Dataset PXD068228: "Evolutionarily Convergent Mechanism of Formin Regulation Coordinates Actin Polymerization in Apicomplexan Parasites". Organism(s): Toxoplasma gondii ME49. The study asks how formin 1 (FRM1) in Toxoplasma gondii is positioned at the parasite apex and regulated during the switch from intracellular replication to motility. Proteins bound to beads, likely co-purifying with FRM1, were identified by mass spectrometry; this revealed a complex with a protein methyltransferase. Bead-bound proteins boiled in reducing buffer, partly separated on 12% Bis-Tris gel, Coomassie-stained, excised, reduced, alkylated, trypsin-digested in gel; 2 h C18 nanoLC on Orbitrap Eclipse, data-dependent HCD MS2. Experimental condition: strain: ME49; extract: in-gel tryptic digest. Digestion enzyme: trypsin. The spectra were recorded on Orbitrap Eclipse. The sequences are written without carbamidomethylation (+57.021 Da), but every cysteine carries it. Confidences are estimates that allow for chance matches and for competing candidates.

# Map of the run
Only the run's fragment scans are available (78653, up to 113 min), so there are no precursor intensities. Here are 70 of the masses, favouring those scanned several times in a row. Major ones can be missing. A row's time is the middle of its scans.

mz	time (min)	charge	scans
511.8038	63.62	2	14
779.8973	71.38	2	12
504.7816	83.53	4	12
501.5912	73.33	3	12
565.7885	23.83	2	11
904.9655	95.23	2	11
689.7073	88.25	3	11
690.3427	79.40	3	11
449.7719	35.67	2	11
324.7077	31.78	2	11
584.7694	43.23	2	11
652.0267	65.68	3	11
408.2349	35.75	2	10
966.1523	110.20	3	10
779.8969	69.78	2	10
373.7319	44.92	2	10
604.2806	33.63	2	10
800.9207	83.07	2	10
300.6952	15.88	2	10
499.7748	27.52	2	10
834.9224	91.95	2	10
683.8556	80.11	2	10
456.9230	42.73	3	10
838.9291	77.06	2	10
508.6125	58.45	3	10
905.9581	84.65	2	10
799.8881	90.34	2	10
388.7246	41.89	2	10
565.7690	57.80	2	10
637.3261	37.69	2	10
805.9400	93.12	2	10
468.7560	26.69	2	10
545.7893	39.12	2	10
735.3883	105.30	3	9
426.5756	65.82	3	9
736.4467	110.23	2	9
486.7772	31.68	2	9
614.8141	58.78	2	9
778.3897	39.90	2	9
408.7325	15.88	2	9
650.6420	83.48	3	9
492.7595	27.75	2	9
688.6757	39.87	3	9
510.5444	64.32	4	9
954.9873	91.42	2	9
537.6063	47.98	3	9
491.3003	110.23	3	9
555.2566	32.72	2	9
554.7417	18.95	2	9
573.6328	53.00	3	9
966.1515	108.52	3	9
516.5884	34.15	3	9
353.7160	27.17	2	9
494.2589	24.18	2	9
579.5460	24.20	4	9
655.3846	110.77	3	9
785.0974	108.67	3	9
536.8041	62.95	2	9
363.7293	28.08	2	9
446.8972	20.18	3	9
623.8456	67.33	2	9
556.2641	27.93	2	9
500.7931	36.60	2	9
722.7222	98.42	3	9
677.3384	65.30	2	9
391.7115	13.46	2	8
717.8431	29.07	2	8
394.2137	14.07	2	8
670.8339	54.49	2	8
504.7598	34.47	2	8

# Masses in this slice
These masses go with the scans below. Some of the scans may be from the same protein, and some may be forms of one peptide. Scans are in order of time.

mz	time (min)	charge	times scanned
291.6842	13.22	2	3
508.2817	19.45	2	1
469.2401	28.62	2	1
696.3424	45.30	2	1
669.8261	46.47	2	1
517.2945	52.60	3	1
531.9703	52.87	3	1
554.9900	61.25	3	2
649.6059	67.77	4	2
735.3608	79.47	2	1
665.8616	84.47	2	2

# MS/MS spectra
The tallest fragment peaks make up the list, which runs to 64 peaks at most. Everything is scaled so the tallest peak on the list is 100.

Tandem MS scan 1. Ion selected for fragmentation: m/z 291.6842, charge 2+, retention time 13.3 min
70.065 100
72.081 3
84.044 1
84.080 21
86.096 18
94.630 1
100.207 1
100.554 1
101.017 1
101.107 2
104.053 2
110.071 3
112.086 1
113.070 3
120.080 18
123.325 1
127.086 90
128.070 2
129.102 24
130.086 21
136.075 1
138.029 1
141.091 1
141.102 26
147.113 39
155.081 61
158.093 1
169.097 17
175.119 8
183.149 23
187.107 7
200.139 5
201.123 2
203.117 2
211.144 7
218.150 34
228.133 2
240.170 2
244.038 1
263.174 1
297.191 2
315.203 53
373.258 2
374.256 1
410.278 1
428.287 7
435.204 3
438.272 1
Proposed peptide: unassigned

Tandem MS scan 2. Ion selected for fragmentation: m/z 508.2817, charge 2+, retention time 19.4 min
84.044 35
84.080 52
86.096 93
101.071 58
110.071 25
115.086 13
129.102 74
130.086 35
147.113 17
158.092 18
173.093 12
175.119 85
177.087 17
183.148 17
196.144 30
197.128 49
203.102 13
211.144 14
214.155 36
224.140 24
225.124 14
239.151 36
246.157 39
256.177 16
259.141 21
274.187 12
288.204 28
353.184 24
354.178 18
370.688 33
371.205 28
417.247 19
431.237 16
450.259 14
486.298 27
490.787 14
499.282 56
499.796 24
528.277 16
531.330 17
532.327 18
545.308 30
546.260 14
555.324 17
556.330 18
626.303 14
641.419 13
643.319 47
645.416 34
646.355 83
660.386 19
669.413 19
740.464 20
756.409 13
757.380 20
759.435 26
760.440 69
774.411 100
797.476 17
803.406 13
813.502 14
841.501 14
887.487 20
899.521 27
Proposed peptide: QLQTQELR
Reliability: very strong
Protein: AARP2CN (NUC121) domain-containing protein (TGME49_313830, A0A125YYP7)
Ions assigned: 175.119 [y1+] | 288.204 [y2+] | 417.247 [y3+] | 545.308 [y4+] | 646.355 [y5+] | 774.411 [y6+] | 887.487 [y7+] | 158.092 [y1-NH3+] | 528.277 [y4-NH3+] | 756.409 [y6-H2O+] | 757.380 [y6-NH3+] | 224.140 [b2-H2O+] | 225.124 [b2-NH3+] | 353.184 [b3-NH3+] | 101.071 [a1+] | 214.155 [a2+] | 499.282 [parent-H2O++] | 84.044 [immonium E-H2O] | 86.096 [immonium L/I]

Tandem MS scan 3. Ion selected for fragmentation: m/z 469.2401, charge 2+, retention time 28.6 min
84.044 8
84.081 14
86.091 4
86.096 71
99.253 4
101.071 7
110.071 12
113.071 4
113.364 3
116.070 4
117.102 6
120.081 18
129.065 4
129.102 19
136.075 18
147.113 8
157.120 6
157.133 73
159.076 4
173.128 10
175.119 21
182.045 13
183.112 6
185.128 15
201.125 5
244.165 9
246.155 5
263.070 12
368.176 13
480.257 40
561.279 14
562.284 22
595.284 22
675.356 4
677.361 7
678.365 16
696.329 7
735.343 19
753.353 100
Proposed peptide: ALGTDGTFR
Reliability: very strong
Protein: AARP2CN (NUC121) domain-containing protein (TGME49_313830, A0A125YYP7)
Ions assigned: 175.119 [y1+] | 480.257 [y4+] | 595.284 [y5+] | 696.329 [y6+] | 753.353 [y7+] | 185.128 [b2+] | 735.343 [y7-H2O+] | 368.176 [y7-H2O++] | 157.133 [a2+] | 159.076 [int(GT)] | 86.096 [immonium L/I] | 120.081 [immonium F]

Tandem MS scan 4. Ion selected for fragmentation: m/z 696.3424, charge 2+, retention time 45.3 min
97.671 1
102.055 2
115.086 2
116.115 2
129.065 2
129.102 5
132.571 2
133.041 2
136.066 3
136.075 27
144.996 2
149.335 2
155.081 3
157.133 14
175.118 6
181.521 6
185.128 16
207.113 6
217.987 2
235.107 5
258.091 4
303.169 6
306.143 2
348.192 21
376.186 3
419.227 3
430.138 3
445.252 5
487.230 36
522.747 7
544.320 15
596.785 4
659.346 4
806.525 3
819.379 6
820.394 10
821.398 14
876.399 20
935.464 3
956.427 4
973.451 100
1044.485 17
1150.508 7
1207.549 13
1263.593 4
Proposed peptide: AIYAPGCDVGNVR
Reliability: very strong
Protein: AARP2CN (NUC121) domain-containing protein (TGME49_313830, A0A125YYP7)
Ions assigned: 175.118 [y1+] | 445.252 [y4+] | 544.320 [y5+] | 659.346 [y6+] | 819.379 [y7+] | 876.399 [y8+] | 973.451 [y9+] | 487.230 [y9++] | 1044.485 [y10+] | 522.747 [y10++] | 1207.549 [y11+] | 185.128 [b2+] | 348.192 [b3+] | 419.227 [b4+] | 956.427 [y9-NH3+] | 157.133 [a2+] | 155.081 [int(PG)] | 207.113 [int(YA-CO)] | 235.107 [int(YA)] | 430.138 [int(PGCD)] | 136.075 [immonium Y]

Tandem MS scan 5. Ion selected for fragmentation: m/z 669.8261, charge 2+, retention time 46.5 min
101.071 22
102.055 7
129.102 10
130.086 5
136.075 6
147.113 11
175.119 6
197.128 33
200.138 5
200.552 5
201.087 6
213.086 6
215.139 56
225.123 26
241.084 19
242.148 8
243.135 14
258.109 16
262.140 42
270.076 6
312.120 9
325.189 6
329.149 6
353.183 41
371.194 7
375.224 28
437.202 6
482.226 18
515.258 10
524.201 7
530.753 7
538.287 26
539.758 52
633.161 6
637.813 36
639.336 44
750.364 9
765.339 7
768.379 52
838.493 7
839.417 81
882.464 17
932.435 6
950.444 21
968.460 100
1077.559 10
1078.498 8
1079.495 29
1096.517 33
Proposed peptide: ELQEAETYIDK
Reliability: very strong
Protein: AARP2CN (NUC121) domain-containing protein (TGME49_313830, A0A125YYP7)
Ions assigned: 147.113 [y1+] | 262.140 [y2+] | 375.224 [y3+] | 538.287 [y4+] | 639.336 [y5+] | 768.379 [y6+] | 839.417 [y7+] | 968.460 [y8+] | 1096.517 [y9+] | 243.135 [b2+] | 371.194 [b3+] | 129.102 [y1-H2O+] | 130.086 [y1-NH3+] | 750.364 [y6-H2O+] | 950.444 [y8-H2O+] | 1078.498 [y9-H2O+] | 1079.495 [y9-NH3+] | 539.758 [y9-H2O++] | 225.123 [b2-H2O+] | 353.183 [b3-H2O+] | 482.226 [b4-H2O+] | 102.055 [a1+] | 215.139 [a2+] | 201.087 [int(EA)] | 242.148 [int(LQ)] | 258.109 [int(QE)] | 329.149 [int(QEA)] | 101.071 [immonium Q] | 136.075 [immonium Y]

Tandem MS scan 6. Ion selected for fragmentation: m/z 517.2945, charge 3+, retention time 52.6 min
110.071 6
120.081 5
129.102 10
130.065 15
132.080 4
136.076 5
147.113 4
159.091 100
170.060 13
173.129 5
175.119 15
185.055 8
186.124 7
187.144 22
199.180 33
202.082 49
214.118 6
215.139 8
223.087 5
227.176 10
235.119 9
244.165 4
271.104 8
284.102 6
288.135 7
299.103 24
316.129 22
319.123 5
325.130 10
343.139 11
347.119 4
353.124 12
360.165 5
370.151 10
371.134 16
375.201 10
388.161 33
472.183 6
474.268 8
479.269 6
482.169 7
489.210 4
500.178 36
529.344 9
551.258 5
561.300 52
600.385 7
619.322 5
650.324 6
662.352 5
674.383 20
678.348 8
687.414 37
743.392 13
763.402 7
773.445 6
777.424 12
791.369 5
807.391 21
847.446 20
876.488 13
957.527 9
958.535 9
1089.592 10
Proposed peptide: LLPHSTQVLSVAER
Reliability: very strong
Protein: AARP2CN (NUC121) domain-containing protein (TGME49_313830, A0A125YYP7)
Ions assigned: 175.119 [y1+] | 375.201 [y3+] | 474.268 [y4+] | 561.300 [y5+] | 674.383 [y6+] | 773.445 [y7+] | 1089.592 [y10+] | 662.352 [y12++] | 227.176 [b2+] | 777.424 [b7+] | 876.488 [b8+] | 199.180 [a2+] | 551.258 [int(PHSTQ)] | 650.324 [int(PHSTQV)] | 110.071 [immonium H]

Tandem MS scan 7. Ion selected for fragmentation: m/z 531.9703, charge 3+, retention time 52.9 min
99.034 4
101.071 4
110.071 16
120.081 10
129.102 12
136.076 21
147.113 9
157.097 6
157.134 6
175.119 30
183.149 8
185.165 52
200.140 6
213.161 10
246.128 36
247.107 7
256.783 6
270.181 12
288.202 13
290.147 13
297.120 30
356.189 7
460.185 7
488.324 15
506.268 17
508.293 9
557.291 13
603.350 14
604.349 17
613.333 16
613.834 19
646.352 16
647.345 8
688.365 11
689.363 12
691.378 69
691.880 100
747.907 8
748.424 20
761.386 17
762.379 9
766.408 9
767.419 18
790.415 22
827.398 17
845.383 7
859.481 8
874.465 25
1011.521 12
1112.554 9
Proposed peptide: VIGVLTHLDKVEDR
Reliability: very strong
Protein: AARP2CN (NUC121) domain-containing protein (TGME49_313830, A0A125YYP7)
Ions assigned: 175.119 [y1+] | 290.147 [y2+] | 646.352 [y5+] | 761.386 [y6+] | 874.465 [y7+] | 1011.521 [y8+] | 506.268 [y8++] | 1112.554 [y9+] | 613.333 [y10++] | 691.378 [y12++] | 747.907 [y13++] | 213.161 [b2+] | 270.181 [b3+] | 185.165 [a2+] | 110.071 [immonium H] | 613.834 [y10++ iso1] | 691.880 [y12++ iso1]

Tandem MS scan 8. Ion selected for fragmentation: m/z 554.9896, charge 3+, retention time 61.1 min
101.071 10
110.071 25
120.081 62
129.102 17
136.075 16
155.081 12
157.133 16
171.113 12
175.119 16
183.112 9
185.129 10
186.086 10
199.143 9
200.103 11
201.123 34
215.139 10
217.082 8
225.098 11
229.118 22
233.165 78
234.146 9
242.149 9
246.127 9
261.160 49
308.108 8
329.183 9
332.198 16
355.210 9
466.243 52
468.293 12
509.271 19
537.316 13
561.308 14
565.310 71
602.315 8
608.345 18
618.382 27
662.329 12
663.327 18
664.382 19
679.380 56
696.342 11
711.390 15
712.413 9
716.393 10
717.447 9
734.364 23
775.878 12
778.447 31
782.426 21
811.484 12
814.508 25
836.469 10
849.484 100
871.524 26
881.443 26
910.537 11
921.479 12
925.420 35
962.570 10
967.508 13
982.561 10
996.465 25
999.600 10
Proposed peptide: HSLQVVQGPVTLVASK
Reliability: very strong
Protein: AARP2CN (NUC121) domain-containing protein (TGME49_313830, A0A125YYP7)
Ions assigned: 234.146 [y2+] | 618.382 [y6+] | 717.447 [y7+] | 814.508 [y8+] | 871.524 [y9+] | 999.600 [y10+] | 225.098 [b2+] | 466.243 [b4+] | 565.310 [b5+] | 664.382 [b6+] | 129.102 [y1-H2O+] | 982.561 [y10-NH3+] | 537.316 [a5+] | 329.183 [int(SLQ)] | 101.071 [immonium Q] | 110.071 [immonium H]
Likely interfering peptide: FLAVAVYQAK (2+, m/z 555.32): 261.160 [b2+] | 332.198 [b3+] | 509.271 [y4+] | 608.345 [y5+] | 679.380 [y6+] | 778.447 [y7+] | 849.484 [y8+] | 962.570 [y9+]

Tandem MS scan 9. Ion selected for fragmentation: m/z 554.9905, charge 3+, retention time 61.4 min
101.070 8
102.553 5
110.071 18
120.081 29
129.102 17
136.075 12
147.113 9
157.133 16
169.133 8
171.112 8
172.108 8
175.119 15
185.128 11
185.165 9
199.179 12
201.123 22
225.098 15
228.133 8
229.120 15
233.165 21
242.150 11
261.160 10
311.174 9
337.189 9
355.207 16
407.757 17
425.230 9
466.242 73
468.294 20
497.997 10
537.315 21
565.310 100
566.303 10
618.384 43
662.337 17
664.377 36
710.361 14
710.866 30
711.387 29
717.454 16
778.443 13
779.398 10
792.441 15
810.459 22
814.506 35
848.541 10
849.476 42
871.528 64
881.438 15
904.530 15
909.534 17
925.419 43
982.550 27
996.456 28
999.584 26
The same precursor as scan 8 and at about the same time. Recurring here: scan 8's b4+, b5+, b6+, y6+, y7+, y8+, y9+ and y10+.
Proposed peptide: HSLQVVQGPVTLVASK
Reliability: very strong
Protein: AARP2CN (NUC121) domain-containing protein (TGME49_313830, A0A125YYP7)
Ions assigned: 147.113 [y1+] | 618.384 [y6+] | 717.454 [y7+] | 814.506 [y8+] | 407.757 [y8++] | 871.528 [y9+] | 999.584 [y10+] | 225.098 [b2+] | 466.242 [b4+] | 565.310 [b5+] | 664.377 [b6+] | 792.441 [b7+] | 425.230 [b8++] | 129.102 [y1-H2O+] | 982.550 [y10-NH3+] | 537.315 [a5+] | 171.112 [int(VA)] | 201.123 [int(SL)] | 228.133 [int(QV)] | 242.150 [int(LQ)] | 101.070 [immonium Q] | 110.071 [immonium H]

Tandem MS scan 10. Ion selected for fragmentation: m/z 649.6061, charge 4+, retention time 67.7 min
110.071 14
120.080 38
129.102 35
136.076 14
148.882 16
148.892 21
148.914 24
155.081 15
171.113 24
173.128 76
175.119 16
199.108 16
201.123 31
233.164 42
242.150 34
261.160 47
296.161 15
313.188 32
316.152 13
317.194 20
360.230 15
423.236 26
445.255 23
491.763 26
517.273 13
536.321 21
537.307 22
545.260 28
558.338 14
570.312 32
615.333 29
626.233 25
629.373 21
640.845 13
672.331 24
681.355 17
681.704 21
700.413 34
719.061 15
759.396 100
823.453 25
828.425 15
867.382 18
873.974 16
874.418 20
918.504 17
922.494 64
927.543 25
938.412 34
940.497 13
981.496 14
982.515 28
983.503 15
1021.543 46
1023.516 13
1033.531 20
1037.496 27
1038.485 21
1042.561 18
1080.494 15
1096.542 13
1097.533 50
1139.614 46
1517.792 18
Proposed peptide: QALQLPTPTKPGSHPDGGLAALQAAR
Reliability: very strong
Protein: AARP2CN (NUC121) domain-containing protein (TGME49_313830, A0A125YYP7)
Ions assigned: 175.119 [y1+] | 317.194 [y3+] | 445.255 [y4+] | 558.338 [y5+] | 629.373 [y6+] | 700.413 [y7+] | 927.543 [y10+] | 1042.561 [y11+] | 1139.614 [y12+] | 570.312 [y12++] | 1517.792 [y16+] | 759.396 [y16++] | 823.453 [y17++] | 873.974 [y18++] | 922.494 [y19++] | 615.333 [y19+++] | 1021.543 [y21++] | 681.355 [y21+++] | 719.061 [y22+++] | 313.188 [b3+] | 296.161 [b3-NH3+] | 423.236 [b4-H2O+] | 536.321 [b5-H2O+] | 537.307 [b5-NH3+] | 155.081 [int(PG)] | 171.113 [int(GL)] | 199.108 [int(PT)] | 242.150 [int(LQ)] | 110.071 [immonium H]

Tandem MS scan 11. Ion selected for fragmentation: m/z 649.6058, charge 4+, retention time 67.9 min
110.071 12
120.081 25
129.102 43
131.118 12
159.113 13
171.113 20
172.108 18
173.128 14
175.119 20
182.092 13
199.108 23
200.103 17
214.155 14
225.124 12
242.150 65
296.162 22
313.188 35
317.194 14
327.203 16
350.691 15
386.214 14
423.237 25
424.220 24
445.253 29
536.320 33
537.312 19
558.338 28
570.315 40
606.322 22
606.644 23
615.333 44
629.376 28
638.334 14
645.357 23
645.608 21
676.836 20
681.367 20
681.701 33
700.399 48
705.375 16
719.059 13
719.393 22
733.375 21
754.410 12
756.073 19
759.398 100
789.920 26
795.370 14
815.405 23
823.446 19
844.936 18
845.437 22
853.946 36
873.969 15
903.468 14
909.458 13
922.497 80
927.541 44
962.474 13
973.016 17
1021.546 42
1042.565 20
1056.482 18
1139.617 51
The same precursor as scan 10 and at about the same time. Recurring here: that scan's y16++, y17++, y18++, y19++, y19+++, y21++, y21+++ and y22+++.
Proposed peptide: QALQLPTPTKPGSHPDGGLAALQAAR
Reliability: very strong
Protein: AARP2CN (NUC121) domain-containing protein (TGME49_313830, A0A125YYP7)
Ions assigned: 175.119 [y1+] | 317.194 [y3+] | 445.253 [y4+] | 558.338 [y5+] | 629.376 [y6+] | 927.541 [y10+] | 1042.565 [y11+] | 1139.617 [y12+] | 570.315 [y12++] | 759.398 [y16++] | 823.446 [y17++] | 873.969 [y18++] | 922.497 [y19++] | 615.333 [y19+++] | 973.016 [y20++] | 1021.546 [y21++] | 681.367 [y21+++] | 719.059 [y22+++] | 200.103 [b2+] | 313.188 [b3+] | 182.092 [b2-H2O+] | 296.162 [b3-NH3+] | 423.237 [b4-H2O+] | 424.220 [b4-NH3+] | 536.320 [b5-H2O+] | 172.108 [a2+] | 645.357 [parent-NH3++++] | 171.113 [int(GL)] | 199.108 [int(PT)] | 214.155 [int(LQ-CO)] | 242.150 [int(LQ)] | 327.203 [int(PTK)] | 110.071 [immonium H] | 645.608 [parent-NH3++++ iso1] | 681.701 [y21+++ iso1] | 719.393 [y22+++ iso1]

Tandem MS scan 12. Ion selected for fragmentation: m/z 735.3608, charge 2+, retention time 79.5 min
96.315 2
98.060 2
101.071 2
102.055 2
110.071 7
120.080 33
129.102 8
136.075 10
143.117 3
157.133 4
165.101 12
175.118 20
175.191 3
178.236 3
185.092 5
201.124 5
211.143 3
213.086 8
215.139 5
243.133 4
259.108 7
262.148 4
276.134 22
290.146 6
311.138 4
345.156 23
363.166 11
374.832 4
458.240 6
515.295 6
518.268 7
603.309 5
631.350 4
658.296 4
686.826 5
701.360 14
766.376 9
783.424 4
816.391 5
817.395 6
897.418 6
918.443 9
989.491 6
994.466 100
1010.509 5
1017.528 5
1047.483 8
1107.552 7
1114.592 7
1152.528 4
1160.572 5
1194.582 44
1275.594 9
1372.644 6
Proposed peptide: FQSLPMYALEDR
Reliability: very strong
Protein: AARP2CN (NUC121) domain-containing protein (TGME49_313830, A0A125YYP7)
Ions assigned: 175.118 [y1+] | 290.146 [y2+] | 603.309 [y5+] | 766.376 [y6+] | 897.418 [y7+] | 994.466 [y8+] | 1107.552 [y9+] | 1194.582 [y10+] | 276.134 [b2+] | 363.166 [b3+] | 259.108 [b2-NH3+] | 345.156 [b3-H2O+] | 458.240 [b4-H2O+] | 201.124 [int(SL)] | 211.143 [int(LP)] | 215.139 [int(LE-CO)] | 243.133 [int(LE)] | 101.071 [immonium Q] | 102.055 [immonium E] | 120.080 [immonium F] | 136.075 [immonium Y]

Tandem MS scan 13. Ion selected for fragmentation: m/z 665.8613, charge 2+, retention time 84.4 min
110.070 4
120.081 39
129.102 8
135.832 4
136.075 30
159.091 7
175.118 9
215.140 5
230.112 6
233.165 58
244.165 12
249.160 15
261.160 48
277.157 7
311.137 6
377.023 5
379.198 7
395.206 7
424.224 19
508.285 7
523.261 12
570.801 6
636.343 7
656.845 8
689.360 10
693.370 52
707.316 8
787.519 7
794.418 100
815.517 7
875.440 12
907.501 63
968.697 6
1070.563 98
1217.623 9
Proposed peptide: LFYLTGLQYGR
Reliability: very strong
Protein: AARP2CN (NUC121) domain-containing protein (TGME49_313830, A0A125YYP7)
Ions assigned: 175.118 [y1+] | 395.206 [y3+] | 523.261 [y4+] | 636.343 [y5+] | 693.370 [y6+] | 794.418 [y7+] | 907.501 [y8+] | 1070.563 [y9+] | 1217.623 [y10+] | 261.160 [b2+] | 424.224 [b3+] | 233.165 [a2+] | 656.845 [parent-H2O++] | 215.140 [int(LT)] | 249.160 [int(YL-CO)] | 277.157 [int(YL)] | 311.137 [int(FY)] | 120.081 [immonium F] | 136.075 [immonium Y]

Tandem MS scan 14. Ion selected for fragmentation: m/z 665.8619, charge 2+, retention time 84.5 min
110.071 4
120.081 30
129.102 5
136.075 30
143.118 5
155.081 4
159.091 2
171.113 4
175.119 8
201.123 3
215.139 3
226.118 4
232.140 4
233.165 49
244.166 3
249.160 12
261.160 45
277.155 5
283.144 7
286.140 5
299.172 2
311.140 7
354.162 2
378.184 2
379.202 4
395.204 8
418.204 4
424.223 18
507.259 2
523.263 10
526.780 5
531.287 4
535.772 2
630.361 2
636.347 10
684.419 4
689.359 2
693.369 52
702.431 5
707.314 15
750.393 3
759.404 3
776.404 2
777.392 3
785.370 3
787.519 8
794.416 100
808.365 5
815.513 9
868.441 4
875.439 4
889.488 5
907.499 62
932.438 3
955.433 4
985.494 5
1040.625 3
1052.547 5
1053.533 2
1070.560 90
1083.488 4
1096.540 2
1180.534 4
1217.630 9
The same precursor as scan 13 and at about the same time. The peaks in common include that scan's y3+, y4+, y5+, y6+, y7+, y8+, y9+ and y10+.
Proposed peptide: LFYLTGLQYGR
Reliability: very strong
Protein: AARP2CN (NUC121) domain-containing protein (TGME49_313830, A0A125YYP7)
Ions assigned: 175.119 [y1+] | 232.140 [y2+] | 395.204 [y3+] | 523.263 [y4+] | 636.347 [y5+] | 693.369 [y6+] | 794.416 [y7+] | 907.499 [y8+] | 1070.560 [y9+] | 1217.630 [y10+] | 261.160 [b2+] | 424.223 [b3+] | 776.404 [y7-H2O+] | 777.392 [y7-NH3+] | 889.488 [y8-H2O+] | 1052.547 [y9-H2O+] | 1053.533 [y9-NH3+] | 526.780 [y9-H2O++] | 233.165 [a2+] | 215.139 [int(LT)] | 249.160 [int(YL-CO)] | 277.155 [int(YL)] | 283.144 [int(FY-CO)] | 299.172 [int(GLQ)] | 311.140 [int(FY)] | 120.081 [immonium F] | 136.075 [immonium Y]
Likely interfering peptide: AVEGLNYYTPEEVIAGDR (3+, m/z 665.99): 171.113 [b2+] | 418.204 [y4+] | 531.287 [y5+] | 630.361 [y6+] | 759.404 [y7+] | 985.494 [y9+]

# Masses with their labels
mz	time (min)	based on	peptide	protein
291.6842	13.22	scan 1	unassigned	-
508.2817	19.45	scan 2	QLQTQELR	AARP2CN (NUC121) domain-containing protein (A0A125YYP7)
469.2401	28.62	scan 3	ALGTDGTFR	AARP2CN (NUC121) domain-containing protein (A0A125YYP7)
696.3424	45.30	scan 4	AIYAPGCDVGNVR	AARP2CN (NUC121) domain-containing protein (A0A125YYP7)
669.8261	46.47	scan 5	ELQEAETYIDK	AARP2CN (NUC121) domain-containing protein (A0A125YYP7)
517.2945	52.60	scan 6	LLPHSTQVLSVAER	AARP2CN (NUC121) domain-containing protein (A0A125YYP7)
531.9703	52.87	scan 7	VIGVLTHLDKVEDR	AARP2CN (NUC121) domain-containing protein (A0A125YYP7)
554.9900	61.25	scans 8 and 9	HSLQVVQGPVTLVASK	AARP2CN (NUC121) domain-containing protein (A0A125YYP7)
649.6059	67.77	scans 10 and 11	QALQLPTPTKPGSHPDGGLAALQAAR	AARP2CN (NUC121) domain-containing protein (A0A125YYP7)
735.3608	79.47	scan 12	FQSLPMYALEDR	AARP2CN (NUC121) domain-containing protein (A0A125YYP7)
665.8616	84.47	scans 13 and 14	LFYLTGLQYGR	AARP2CN (NUC121) domain-containing protein (A0A125YYP7)

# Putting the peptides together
- Scans 2, 3, 4, 5, 6, 7, 8, 9, 10, 11, 12, 13 and 14: 10 peptides of AARP2CN (NUC121) domain-containing protein (TGME49_313830, A0A125YYP7). These scans cover residues 110-125, 181-194, 221-231, 381-393, 487-519, 925-936, 1048-1056 and 1103-1128 of its 1267 residues.